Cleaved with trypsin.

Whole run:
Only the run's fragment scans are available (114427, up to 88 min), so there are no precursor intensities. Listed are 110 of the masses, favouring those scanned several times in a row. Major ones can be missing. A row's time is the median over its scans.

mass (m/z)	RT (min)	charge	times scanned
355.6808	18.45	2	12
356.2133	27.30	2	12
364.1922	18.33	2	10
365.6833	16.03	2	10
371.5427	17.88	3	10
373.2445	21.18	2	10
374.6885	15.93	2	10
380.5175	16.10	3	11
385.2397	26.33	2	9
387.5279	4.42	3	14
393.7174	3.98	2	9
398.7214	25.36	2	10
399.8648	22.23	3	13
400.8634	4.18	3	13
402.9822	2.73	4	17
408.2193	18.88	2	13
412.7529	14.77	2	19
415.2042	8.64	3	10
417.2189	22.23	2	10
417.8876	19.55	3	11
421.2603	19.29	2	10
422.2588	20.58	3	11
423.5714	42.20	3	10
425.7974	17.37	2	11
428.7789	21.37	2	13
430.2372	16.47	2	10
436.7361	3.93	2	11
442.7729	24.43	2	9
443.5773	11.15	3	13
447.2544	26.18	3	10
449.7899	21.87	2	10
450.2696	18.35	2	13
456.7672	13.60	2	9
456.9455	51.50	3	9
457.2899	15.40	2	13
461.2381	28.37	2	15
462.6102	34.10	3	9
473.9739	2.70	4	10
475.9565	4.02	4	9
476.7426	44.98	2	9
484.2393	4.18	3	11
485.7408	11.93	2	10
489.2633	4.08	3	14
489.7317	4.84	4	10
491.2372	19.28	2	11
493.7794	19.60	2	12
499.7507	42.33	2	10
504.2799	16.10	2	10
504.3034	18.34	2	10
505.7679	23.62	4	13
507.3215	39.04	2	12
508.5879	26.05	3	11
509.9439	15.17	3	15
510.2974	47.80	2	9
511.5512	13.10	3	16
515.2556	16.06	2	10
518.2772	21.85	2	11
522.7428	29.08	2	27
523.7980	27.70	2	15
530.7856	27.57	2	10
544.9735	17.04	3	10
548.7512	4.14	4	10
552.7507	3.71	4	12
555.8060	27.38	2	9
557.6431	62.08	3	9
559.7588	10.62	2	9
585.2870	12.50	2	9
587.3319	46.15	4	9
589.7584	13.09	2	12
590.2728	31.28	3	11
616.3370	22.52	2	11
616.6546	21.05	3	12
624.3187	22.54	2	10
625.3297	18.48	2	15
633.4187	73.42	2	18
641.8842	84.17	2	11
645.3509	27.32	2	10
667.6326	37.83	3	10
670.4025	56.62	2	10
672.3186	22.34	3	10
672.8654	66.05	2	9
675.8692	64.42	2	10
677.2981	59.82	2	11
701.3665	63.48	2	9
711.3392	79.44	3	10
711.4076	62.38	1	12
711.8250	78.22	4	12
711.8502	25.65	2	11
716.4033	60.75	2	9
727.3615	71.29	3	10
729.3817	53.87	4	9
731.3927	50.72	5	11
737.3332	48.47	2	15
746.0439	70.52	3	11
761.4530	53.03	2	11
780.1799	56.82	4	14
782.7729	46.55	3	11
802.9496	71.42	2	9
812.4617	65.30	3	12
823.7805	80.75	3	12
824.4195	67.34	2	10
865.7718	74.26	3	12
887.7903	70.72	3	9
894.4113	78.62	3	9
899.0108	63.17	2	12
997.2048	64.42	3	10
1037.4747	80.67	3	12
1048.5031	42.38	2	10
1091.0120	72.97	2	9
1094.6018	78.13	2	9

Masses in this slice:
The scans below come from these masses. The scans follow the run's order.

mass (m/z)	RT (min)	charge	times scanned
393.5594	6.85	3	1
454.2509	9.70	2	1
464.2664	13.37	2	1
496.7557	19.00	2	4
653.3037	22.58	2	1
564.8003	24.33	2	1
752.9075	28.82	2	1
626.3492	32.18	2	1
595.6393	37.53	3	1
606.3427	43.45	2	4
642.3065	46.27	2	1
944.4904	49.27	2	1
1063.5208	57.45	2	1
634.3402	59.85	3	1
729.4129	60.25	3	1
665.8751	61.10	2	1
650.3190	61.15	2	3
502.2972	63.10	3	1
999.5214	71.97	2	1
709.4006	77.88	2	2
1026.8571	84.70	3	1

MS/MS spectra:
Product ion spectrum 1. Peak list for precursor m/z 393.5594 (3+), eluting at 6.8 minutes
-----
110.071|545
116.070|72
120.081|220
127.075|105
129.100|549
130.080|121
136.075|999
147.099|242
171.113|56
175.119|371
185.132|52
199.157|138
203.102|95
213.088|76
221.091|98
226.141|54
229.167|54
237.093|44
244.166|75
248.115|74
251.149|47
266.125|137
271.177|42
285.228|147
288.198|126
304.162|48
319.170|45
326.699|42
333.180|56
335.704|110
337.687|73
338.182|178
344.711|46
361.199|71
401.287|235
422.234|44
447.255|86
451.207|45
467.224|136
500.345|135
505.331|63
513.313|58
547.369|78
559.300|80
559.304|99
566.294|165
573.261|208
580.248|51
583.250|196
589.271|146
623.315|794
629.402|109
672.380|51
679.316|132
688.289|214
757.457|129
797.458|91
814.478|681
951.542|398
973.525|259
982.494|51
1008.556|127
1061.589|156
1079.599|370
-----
Peak assignments: y1 +R 175.119; y3 +LI 401.287; y5 +EV 629.402; y6 +Q 757.457; y7 +G 814.478; y8 +H 951.542; y9 +G 1008.556; y10 +A 1079.599; b2 +VA 171.113; b7 679.316; y2-NH3 271.177; y7-NH3 797.458; y10-H2O 1061.589; int. AGH 266.125; Imm-H 110.071
Rank 1: VAGHGQEVLIR (prob. 0.99)

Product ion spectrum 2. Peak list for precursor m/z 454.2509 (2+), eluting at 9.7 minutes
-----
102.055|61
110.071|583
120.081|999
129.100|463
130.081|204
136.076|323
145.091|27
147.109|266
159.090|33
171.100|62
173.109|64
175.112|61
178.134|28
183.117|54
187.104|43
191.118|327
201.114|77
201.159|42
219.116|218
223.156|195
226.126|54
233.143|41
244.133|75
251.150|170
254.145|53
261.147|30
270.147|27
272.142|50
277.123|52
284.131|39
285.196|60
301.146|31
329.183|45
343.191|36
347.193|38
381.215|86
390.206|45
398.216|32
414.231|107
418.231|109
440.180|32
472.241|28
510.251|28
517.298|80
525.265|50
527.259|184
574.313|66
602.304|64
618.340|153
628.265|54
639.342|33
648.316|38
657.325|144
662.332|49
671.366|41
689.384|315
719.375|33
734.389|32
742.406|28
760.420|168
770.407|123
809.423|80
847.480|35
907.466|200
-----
Peak assignments: y3 +EAK 347.193; y4 +A 418.231; y5 +V 517.298; y6 +T 618.340; y7 +A 689.384; y8 +A 760.420; b2 +FA 219.116; y3-H2O 329.183; y7-H2O 671.366; y8-H2O 742.406; b3-H2O 272.142; a2 191.118; Imm-E 102.055; Imm-F 120.081
Rank 1: FAATVAEAK (prob. 0.90)

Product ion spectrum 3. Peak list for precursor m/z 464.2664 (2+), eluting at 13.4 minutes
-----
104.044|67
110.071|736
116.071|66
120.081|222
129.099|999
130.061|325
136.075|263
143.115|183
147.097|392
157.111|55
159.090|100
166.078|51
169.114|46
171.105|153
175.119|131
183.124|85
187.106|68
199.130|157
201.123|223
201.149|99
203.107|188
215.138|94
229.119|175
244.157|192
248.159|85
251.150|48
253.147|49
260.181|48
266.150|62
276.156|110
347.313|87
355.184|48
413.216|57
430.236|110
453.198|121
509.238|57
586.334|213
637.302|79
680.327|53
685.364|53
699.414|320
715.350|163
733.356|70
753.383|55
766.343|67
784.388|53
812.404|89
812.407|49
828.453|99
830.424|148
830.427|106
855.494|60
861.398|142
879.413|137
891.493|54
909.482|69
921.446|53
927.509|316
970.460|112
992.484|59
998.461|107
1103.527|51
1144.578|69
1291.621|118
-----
Peak assignments: y1 +R 175.119; y4 +GTP 430.236; y6 +GV 586.334; y7 +L 699.414; y8 +E 828.453; b2 +VE 229.119; y4-NH3 413.216; a2 201.123
Rank 1: VELGVGTPR (prob. 0.85); else none of these (prob. 0.15)

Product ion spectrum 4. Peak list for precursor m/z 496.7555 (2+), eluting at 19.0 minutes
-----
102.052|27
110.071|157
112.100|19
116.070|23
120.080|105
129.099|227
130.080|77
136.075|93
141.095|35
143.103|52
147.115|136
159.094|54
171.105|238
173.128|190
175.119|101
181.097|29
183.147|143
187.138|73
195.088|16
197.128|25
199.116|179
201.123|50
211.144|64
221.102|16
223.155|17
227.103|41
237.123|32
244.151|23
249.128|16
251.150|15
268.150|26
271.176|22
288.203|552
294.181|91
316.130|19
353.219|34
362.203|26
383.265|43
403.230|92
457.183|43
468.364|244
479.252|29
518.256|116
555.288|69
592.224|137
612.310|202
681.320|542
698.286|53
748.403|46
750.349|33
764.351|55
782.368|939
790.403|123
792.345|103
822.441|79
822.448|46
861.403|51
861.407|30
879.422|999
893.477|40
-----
Peak assignments: y1 +R 175.119; y2 +L 288.203; y3 +D 403.230; y4 +D 518.256; y5 +Y 681.320; y6 +T 782.368; y7 +P 879.422; b2 +IP 211.144; y2-NH3 271.176; y6-H2O 764.351; y7-H2O 861.407; b3-H2O 294.181; a2 183.147; int. PTYDD 592.224; Imm-Y 136.075
Rank 1: IPTYDDLR (prob. 0.99)

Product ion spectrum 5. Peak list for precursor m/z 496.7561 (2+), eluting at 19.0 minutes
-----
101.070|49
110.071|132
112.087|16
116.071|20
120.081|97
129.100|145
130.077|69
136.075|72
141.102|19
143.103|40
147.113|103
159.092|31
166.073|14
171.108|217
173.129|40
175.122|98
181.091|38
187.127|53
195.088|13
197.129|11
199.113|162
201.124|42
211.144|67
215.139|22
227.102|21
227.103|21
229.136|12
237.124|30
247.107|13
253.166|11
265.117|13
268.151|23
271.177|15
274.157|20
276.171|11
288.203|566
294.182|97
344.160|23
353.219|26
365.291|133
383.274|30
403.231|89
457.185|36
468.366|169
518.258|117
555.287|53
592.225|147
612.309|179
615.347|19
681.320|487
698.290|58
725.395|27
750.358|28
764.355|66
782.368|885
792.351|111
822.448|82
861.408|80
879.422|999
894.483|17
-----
The same precursor as scan 4 and at about the same time. Recurring here: scan 4's b2, y2, y3, y4, y5, y6 and y7.
Peak assignments: y2 +LR 288.203; y3 +D 403.231; y4 +D 518.258; y5 +Y 681.320; y6 +T 782.368; y7 +P 879.422; b2 +IP 211.144; y2-NH3 271.177; y6-H2O 764.355; y7-H2O 861.408; b3-H2O 294.182; int. TY-CO 237.124; int. TY-H2O 247.107; int. TY 265.117; int. PTYDD 592.225; Imm-R-NH3 112.087; Imm-Y 136.075
Rank 1: IPTYDDLR (prob. 0.99)

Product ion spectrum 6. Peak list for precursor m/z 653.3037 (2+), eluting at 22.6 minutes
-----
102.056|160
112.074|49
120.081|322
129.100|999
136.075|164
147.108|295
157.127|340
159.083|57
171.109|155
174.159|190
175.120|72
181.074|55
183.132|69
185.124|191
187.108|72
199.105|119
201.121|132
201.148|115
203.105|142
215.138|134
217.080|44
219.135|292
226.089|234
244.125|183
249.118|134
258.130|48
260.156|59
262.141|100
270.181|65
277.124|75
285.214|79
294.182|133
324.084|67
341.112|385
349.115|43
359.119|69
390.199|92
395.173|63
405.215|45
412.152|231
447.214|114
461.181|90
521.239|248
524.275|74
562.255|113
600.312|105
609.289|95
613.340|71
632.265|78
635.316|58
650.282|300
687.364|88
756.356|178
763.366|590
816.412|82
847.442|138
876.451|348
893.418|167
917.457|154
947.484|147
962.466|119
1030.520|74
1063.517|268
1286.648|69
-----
Peak assignments: y2 +DK 262.141; y3 +Q 390.199; y4 +M 521.239; y5 +E 650.282; y6 +L 763.366; y7 +L 876.451; y8 +A 947.484; b3 +END 359.119; y5-H2O 632.265; b3-H2O 341.112; a1 102.056
Rank 1: ENDALLEMQDK (prob. 0.99)

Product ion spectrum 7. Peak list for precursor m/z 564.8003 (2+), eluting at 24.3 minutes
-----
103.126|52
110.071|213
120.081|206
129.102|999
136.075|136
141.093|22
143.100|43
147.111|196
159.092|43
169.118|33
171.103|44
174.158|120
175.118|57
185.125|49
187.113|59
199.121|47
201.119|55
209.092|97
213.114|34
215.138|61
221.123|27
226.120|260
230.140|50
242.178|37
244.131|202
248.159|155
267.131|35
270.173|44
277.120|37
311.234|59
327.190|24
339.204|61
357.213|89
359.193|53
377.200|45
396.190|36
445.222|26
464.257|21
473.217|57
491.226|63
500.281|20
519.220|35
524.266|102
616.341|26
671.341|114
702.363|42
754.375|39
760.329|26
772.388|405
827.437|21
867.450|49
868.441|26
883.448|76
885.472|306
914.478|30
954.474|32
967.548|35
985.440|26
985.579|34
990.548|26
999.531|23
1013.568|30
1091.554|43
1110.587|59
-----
Peak assignments: y1 +K 147.111; y2 +T 248.159; y3 +E 377.200; y4 +F 524.266; y5 +F 671.341; y6 +T 772.388; y7 +I 885.472; y8 +K 1013.568; b2 +DK 244.131; b3 +I 357.213; y1-H2O 129.102; y3-H2O 359.193; y6-H2O 754.375; y7-H2O 867.450; y7-NH3 868.441; b2-H2O 226.120; b3-H2O 339.204; b4-NH3²⁺ 221.123; int. IT 215.138; int. FE 277.120; int. TFF 396.190; Imm-F 120.081
Rank 1: DKITFFETK (prob. 0.99)

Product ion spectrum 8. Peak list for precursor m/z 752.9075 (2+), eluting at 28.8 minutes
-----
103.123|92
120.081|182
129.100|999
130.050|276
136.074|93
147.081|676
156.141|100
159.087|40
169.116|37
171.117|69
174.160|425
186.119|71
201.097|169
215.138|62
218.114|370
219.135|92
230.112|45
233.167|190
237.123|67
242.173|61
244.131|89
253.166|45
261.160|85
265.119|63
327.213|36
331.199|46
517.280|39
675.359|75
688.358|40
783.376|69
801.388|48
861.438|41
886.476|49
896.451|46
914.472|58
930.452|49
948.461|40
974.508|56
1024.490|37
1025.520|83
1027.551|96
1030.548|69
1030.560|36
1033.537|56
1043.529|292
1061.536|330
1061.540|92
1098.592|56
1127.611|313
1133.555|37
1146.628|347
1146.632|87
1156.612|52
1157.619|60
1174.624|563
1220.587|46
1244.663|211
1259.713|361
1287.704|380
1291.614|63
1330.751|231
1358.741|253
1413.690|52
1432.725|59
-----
Peak assignments: y2 +AQ 218.114; y3 +L 331.199; y11 1157.619; y12 +S 1244.663; b2 +IF 261.160; b6 675.359; b9 +PTT 974.508; b10 +S 1061.536; b11 +I 1174.624; b12 +L 1287.704; b13 +A 1358.741; y1-NH3 130.050; b10-H2O 1043.529; b11-H2O 1156.612; a2 233.167; a11 1146.628; a12 1259.713; a13 1330.751; Imm-F 120.081
Rank 1: IFSGNRPTTSILAQ (prob. 0.99)

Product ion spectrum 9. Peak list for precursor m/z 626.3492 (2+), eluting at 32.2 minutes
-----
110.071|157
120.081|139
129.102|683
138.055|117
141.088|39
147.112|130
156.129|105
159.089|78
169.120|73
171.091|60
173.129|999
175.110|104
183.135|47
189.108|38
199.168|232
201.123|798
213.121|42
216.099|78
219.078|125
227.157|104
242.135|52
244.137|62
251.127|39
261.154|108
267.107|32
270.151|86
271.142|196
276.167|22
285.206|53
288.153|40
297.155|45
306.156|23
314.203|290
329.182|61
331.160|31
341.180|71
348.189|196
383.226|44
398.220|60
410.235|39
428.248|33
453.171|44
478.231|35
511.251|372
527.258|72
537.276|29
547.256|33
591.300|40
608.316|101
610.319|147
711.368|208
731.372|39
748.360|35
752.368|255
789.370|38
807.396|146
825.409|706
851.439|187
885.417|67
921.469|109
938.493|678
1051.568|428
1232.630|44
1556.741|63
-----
Peak assignments: y1 +K 147.112; y2 +N 261.154; y3 +S 348.189; y4 +Y 511.251; y5 +V 610.319; y6 +T 711.368; y7 +N 825.409; y8 +I 938.493; y9 +I 1051.568; b2 +SL 201.123; b3 +I 314.203; y1-H2O 129.102; y3-NH3 331.160; y7-H2O 807.396; y8-NH3 921.469; a2 173.129; int. NT 216.099; int. INT 329.182; int. INTV 428.248; int. NTVY 478.231
Rank 1: SLIINTVYSNK (prob. 0.99)

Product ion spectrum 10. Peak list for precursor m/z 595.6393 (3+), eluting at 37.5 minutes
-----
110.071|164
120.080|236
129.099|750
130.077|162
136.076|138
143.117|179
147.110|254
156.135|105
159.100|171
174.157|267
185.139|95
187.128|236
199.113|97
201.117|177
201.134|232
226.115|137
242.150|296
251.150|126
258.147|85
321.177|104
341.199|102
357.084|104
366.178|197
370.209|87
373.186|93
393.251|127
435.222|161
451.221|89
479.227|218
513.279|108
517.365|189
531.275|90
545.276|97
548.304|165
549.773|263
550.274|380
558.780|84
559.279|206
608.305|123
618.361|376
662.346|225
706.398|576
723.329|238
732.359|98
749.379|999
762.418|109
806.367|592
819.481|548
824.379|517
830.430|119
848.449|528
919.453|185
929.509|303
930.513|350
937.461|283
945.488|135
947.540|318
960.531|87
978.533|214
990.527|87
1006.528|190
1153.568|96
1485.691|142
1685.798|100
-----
Peak assignments: y3 +SSK 321.177; y4 +N 435.222; y5 +L 548.304; y6 +N 662.346; y7 +S 749.379; y8 +V 848.449; b2 +IH 251.150; b3 +D 366.178; b5 +IE 608.305; b6 +D 723.329; b7 +T 824.379; b8 +L 937.461; y5-NH3 531.275; y7-NH3 732.359; y8-H2O 830.430; b7-H2O 806.367; b8-H2O 919.453; Imm-H 110.071
Rank 1: IHDIEDTLVSNLNSSK (prob. 0.99)

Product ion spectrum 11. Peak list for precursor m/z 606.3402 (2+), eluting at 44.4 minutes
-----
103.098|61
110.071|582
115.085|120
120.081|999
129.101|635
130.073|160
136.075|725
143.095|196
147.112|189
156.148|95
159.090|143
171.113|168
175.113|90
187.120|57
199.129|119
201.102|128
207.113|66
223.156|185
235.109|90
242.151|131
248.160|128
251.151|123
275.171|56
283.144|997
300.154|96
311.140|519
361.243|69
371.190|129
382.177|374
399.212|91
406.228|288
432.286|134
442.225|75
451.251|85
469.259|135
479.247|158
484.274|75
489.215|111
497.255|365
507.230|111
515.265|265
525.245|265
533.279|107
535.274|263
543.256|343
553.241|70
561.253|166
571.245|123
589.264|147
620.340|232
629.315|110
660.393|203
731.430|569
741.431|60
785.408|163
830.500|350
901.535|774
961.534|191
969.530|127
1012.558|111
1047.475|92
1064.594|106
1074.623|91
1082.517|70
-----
Peak assignments: y1 +K 147.112; y2 +T 248.160; y3 +L 361.243; y4 +A 432.286; y6 +VE 660.393; y7 +A 731.430; y8 +V 830.500; y9 +A 901.535; y10 +Y 1064.594; b2 +FY 311.140; b3 +A 382.177; y1-H2O 129.101; a2 283.144; int. AV 171.113; int. YA-CO 207.113; int. YA 235.109; int. AVA 242.151; int. AVE 300.154; int. AVEA 371.190; Imm-F 120.081; Imm-Y 136.075
Rank 1: FYAVAVEALTK (prob. 0.99)

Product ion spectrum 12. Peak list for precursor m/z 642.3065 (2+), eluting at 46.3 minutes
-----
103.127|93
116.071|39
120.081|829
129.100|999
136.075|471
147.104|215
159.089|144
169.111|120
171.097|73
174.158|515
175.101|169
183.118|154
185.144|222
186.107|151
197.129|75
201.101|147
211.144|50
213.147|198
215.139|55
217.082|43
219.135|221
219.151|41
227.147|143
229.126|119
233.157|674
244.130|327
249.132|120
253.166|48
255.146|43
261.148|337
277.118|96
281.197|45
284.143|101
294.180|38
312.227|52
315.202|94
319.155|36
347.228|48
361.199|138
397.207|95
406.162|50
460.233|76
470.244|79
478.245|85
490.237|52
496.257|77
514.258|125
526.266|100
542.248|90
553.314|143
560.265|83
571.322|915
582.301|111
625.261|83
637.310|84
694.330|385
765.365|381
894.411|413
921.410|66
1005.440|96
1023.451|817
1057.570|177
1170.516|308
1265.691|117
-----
Peak assignments: y2 +WR 361.199; y3 +E 490.237; y4 +F 637.310; y5 +G 694.330; y6 +A 765.365; y7 +E 894.411; y8 +E 1023.451; y9 +F 1170.516; y8-H2O 1005.440; int. FEE 406.162; Imm-F 120.081; Imm-W 159.089
Rank 1: IFEEAGFEWR (prob. 0.99)

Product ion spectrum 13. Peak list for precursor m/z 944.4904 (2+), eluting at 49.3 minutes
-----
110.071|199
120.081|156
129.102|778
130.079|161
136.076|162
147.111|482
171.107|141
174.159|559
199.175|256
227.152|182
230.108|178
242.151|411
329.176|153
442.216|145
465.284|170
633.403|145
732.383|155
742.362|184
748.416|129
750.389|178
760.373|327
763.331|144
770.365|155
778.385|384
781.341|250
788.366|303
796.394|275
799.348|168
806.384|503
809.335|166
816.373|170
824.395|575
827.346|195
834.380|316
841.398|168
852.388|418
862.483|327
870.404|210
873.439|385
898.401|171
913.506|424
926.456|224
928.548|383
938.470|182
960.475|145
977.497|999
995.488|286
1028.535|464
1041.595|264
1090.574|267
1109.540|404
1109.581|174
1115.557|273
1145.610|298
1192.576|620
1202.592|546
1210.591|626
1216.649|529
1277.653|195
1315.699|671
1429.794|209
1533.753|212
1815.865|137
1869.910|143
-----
Peak assignments: y1 +K 147.111; y9 1028.535; y10 +S 1115.557; y11 +S 1202.592; y12 +I 1315.699; y14 +SM 1533.753; b3 +GLA 242.151; y1-H2O 129.102
Rank 1: GLAISMISSPEDEQVLAK (prob. 0.90)

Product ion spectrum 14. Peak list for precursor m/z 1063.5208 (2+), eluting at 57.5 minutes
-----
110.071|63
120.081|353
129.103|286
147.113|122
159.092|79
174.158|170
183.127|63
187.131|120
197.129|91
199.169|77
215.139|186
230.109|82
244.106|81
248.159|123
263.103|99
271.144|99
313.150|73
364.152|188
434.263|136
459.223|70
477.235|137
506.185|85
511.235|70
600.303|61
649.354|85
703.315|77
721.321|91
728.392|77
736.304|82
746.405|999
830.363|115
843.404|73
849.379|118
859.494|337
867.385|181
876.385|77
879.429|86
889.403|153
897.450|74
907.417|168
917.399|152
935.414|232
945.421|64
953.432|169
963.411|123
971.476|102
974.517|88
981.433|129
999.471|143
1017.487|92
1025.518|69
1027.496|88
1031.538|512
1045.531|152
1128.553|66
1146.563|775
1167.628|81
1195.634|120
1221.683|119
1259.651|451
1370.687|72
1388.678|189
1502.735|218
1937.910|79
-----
Peak assignments: y1 +K 147.113; y2 +T 248.159; y4 +SV 434.263; y6 +SQ 649.354; y7 +P 746.405; y8 +L 859.494; y9 +D 974.517; y10 +G 1031.538; y11 +D 1146.563; y12 +I 1259.651; y13 +E 1388.678; y14 +N 1502.735; b2 +IT 215.139; b4 +FD 477.235; b7 +FNE 867.385; y1-H2O 129.103; y7-H2O 728.392; y11-H2O 1128.553; y13-H2O 1370.687; b2-H2O 197.129; b4-H2O 459.223; b6-NH3 721.321; b7-H2O 849.379; int. FD 263.103; int. PSQ 313.150; int. TFD 364.152; int. DFNE 506.185; int. PSQSVT 600.303; Imm-F 120.081
Rank 1: ITFDFNEIDGDLPSQSVTK (prob. 0.99)

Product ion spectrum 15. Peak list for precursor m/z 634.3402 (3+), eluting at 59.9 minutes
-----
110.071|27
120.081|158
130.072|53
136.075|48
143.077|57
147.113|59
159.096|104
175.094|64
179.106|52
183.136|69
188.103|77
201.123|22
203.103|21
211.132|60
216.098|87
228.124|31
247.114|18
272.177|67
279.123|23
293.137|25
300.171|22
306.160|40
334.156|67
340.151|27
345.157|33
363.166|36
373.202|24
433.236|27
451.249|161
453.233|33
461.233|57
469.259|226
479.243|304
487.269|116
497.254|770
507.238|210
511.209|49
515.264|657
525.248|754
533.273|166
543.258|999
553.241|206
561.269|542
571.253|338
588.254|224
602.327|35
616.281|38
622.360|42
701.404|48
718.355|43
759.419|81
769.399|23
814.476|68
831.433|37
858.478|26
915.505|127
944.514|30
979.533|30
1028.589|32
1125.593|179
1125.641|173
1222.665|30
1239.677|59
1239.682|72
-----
Peak assignments: y1 +K 147.113; y5 622.360; y6 +H 759.419; y7 +V 858.478; y8 +G 915.505; y9 +L 1028.589; y10 +P 1125.641; y11 +N 1239.682; b2 +NT 216.098; b3 +F 363.166; y11-NH3 1222.665; b3-H2O 345.157; a2 188.103; Imm-H 110.071; Imm-F 120.081
Rank 1: NTFWINPLGVHFSQIK (prob. 0.90)

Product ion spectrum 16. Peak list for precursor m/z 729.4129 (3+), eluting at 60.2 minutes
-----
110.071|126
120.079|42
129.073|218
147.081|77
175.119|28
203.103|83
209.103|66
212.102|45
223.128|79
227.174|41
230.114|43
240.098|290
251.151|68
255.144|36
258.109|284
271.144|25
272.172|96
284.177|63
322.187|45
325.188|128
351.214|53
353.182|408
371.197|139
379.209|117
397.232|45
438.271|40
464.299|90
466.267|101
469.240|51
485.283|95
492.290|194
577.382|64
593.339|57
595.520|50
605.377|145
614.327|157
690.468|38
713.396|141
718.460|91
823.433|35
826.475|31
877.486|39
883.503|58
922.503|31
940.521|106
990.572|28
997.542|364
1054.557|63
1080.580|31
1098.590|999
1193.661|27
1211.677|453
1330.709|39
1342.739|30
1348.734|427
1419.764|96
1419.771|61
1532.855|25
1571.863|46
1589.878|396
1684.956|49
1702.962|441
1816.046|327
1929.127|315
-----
Peak assignments: y1 +R 175.119; y2 +P 272.172; y4 +NV 485.283; y5 +E 614.327; y6 +V 713.396; y7 +L 826.475; y8 +G 883.503; y9 +G 940.521; y10 +G 997.542; y11 +T 1098.590; y12 +I 1211.677; y13 +H 1348.734; y14 +A 1419.771; y15 +L 1532.855; y16 +G 1589.878; y17 +L 1702.962; y18 +L 1816.046; y19 +L 1929.127; b2 +EQ 258.109; b3 +L 371.197; y2-NH3 255.144; y9-H2O 922.503; y11-H2O 1080.580; y12-H2O 1193.661; y16-H2O 1571.863; b2-H2O 240.098; b3-H2O 353.182; b4-H2O 466.267; b14-H2O 1342.739; a2 230.114; int. AH 209.103; int. LL 227.174; int. HI 251.151; int. LAH 322.187; int. GLAH 379.209; Imm-H 110.071
Rank 1: EQLLLGLAHITGGGLVENVPR (prob. 0.99)

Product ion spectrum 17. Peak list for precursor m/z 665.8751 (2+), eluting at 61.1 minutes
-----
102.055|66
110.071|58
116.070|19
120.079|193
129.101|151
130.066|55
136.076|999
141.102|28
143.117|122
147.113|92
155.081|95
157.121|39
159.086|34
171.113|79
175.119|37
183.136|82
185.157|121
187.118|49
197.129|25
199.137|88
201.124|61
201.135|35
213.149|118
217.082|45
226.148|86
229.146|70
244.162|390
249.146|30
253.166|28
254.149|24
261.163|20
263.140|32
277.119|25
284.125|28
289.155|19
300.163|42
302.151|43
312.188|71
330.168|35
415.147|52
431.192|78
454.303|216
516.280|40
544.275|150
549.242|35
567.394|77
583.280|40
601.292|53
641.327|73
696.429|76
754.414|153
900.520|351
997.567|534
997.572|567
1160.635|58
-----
Peak assignments: y1 +K 147.113; y4 +PLP 454.303; y6 +EL 696.429; y8 +GF 900.520; y9 +P 997.572; y10 +Y 1160.635; b2 +GL 171.113; y1-H2O 129.101; a2 143.117; int. PG 155.081; int. FE 277.119; int. PGF 302.151; int. PGFE 431.192; int. PGFEL 544.275; int. PGFELP 641.327; Imm-E 102.055; Imm-F 120.079; Imm-Y 136.076
Rank 1: GLYPGFELPLPK (prob. 0.99)

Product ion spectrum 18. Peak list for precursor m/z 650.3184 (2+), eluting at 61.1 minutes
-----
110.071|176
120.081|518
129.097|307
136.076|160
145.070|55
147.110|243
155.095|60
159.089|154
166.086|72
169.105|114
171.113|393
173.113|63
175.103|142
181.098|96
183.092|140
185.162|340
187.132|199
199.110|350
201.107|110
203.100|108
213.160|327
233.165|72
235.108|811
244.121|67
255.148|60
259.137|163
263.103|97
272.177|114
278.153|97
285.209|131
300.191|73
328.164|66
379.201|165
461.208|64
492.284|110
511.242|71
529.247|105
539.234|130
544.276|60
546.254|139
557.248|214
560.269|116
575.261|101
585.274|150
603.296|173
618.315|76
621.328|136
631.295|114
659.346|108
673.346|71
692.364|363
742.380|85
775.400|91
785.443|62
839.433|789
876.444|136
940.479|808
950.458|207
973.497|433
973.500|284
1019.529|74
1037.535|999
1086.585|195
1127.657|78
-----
Peak assignments: y1 +K 147.110; y2 +M 278.153; y3 +T 379.201; y4 +L 492.284; y5 +E 621.328; y6 +A 692.364; y7 +F 839.433; y8 +T 940.479; y9 +P 1037.535; b2 +DF 263.103; b4 +PT 461.208; y9-H2O 1019.529; a2 235.108; int. PTFAE 546.254; Imm-F 120.081
Rank 1: DFPTFAELTMK (prob. 0.99)

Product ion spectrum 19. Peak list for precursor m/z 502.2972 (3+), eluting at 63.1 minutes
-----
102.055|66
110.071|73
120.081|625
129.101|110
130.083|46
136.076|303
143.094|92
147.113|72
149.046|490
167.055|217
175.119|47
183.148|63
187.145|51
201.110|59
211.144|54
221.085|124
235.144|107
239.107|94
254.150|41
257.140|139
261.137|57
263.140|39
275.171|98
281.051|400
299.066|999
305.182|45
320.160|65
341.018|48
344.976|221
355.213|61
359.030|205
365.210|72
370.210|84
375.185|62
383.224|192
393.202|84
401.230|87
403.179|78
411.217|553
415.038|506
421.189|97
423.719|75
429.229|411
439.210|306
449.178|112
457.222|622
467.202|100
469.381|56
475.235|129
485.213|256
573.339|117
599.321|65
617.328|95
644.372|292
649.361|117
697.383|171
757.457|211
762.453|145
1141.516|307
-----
Peak assignments: y1 +K 147.113; y2 +Q 275.171; y5 +NAI 573.339; y6 +A 644.372; y7 +L 757.457; b2 +VY 263.140; b3 +G 320.160; y1-H2O 129.101; b6-H2O 617.328; a2 235.144; Imm-Y 136.076
Rank 1: VYGLTTILANAIQK (prob. 0.90)

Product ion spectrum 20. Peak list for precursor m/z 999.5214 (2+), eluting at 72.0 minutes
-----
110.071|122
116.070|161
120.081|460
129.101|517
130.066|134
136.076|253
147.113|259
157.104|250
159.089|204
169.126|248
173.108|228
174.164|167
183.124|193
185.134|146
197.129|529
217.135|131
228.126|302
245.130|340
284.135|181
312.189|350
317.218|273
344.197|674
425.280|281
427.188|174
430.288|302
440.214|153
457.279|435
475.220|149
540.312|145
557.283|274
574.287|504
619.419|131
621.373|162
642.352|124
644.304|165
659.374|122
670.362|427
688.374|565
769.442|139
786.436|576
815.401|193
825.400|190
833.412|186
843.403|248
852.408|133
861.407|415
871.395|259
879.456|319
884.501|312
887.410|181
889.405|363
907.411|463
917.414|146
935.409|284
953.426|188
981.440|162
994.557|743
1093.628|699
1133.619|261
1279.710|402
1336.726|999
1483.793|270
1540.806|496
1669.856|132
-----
Peak assignments: y1 +K 147.113; y3 +GL 317.218; y9 994.557; y10 +V 1093.628; y11 +W 1279.710; y12 +G 1336.726; y13 +F 1483.793; y14 +G 1540.806; y15 +E 1669.856; b5-H2O 440.214; b7-H2O 644.304; b9-H2O 887.410; a2 129.101; Imm-F 120.081; Imm-Y 136.076; Imm-W 159.089
Rank 1: GVATEGFGWVNSSYLLGLK (prob. 0.90); else GVATEGFGWVNSSYILGLK (prob. 0.05)
The I/L forms fit the peaks equally well.

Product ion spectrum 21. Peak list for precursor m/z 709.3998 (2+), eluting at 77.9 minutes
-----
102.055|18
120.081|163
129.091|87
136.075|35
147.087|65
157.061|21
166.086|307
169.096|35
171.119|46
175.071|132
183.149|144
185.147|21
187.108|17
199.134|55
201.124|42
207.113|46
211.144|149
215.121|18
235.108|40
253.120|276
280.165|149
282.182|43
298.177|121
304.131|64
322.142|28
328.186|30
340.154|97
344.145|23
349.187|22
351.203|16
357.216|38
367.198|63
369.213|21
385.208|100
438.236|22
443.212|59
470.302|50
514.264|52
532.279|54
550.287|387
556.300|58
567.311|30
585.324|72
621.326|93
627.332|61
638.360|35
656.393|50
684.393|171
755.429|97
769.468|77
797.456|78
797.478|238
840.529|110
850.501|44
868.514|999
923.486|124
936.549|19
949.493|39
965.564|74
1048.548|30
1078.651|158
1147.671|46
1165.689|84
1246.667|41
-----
Peak assignments: y1 +F 166.086; y2 +S 253.120; y3 +S 340.154; y5 +PL 550.287; y6 +A 621.326; b3 +KID 357.216; b4 +I 470.302; b5 +D 585.324; b6 +V 684.393; b7 +L 797.478; b8 +A 868.514; b9 +P 965.564; b10 +L 1078.651; b11 +S 1165.689; y2-H2O 235.108; y3-H2O 322.142; y5-H2O 532.279; b5-H2O 567.311; b8-H2O 850.501; b11-H2O 1147.671; int. SS-H2O 157.061; int. AP 169.096; int. SS 175.071; int. PL-CO 183.149; int. LS 201.124; int. PL 211.144; int. PLS-H2O 280.165; int. LAP 282.182; int. PLS 298.177; int. IDV 328.186; int. DID 344.145; int. APLS 369.213; int. PLSS 385.208; int. DIDV 443.212; Imm-F 120.081
Rank 1: KIDIDVLAPLSSF (prob. 0.99)

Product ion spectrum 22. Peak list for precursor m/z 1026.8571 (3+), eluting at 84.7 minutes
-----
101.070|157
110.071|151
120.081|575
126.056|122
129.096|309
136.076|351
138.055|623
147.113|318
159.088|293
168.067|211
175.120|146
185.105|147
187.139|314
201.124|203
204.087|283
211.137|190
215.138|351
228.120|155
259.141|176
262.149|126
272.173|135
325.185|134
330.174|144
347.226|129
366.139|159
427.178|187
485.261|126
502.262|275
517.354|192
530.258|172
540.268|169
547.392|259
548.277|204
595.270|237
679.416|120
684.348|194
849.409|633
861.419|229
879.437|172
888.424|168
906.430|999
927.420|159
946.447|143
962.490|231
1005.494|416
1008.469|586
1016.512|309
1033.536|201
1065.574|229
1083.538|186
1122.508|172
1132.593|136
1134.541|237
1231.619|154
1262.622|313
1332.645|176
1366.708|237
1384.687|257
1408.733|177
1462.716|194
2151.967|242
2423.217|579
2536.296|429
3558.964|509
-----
Peak assignments: y1 +R 175.120; y4 +PTE 502.262; y7 +PSY 849.409; y8 +G 906.430; y9 +V 1005.494; y10 +E 1134.541; y13 +SIQ 1462.716; b2 +SL 201.124; b5 +EFA 548.277; b11 1231.619; y8-H2O 888.424; b5-H2O 530.258; Imm-Q 101.070; Imm-F 120.081; Imm-Y 136.076
Rank 1: SLEFAIAQGQWLASLSIQEVGPSYPTER at M+1 (prob. 0.90)

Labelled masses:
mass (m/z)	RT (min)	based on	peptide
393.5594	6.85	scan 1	VAGHGQEVLIR
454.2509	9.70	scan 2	FAATVAEAK
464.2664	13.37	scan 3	VELGVGTPR
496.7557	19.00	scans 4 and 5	IPTYDDLR
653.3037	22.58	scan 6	ENDALLEMQDK
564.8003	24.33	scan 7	DKITFFETK
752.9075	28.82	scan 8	IFSGNRPTTSILAQ
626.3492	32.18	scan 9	SLIINTVYSNK
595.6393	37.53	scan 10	IHDIEDTLVSNLNSSK
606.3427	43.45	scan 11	FYAVAVEALTK
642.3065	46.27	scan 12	IFEEAGFEWR
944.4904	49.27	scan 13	GLAISMISSPEDEQVLAK
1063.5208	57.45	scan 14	ITFDFNEIDGDLPSQSVTK
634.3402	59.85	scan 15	NTFWINPLGVHFSQIK
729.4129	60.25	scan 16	EQLLLGLAHITGGGLVENVPR
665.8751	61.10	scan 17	GLYPGFELPLPK
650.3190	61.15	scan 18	DFPTFAELTMK
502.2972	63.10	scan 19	VYGLTTILANAIQK
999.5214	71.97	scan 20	GVATEGFGWVNSSYLLGLK
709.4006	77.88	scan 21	KIDIDVLAPLSSF
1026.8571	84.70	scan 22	SLEFAIAQGQWLASLSIQEVGPSYPTER at M+1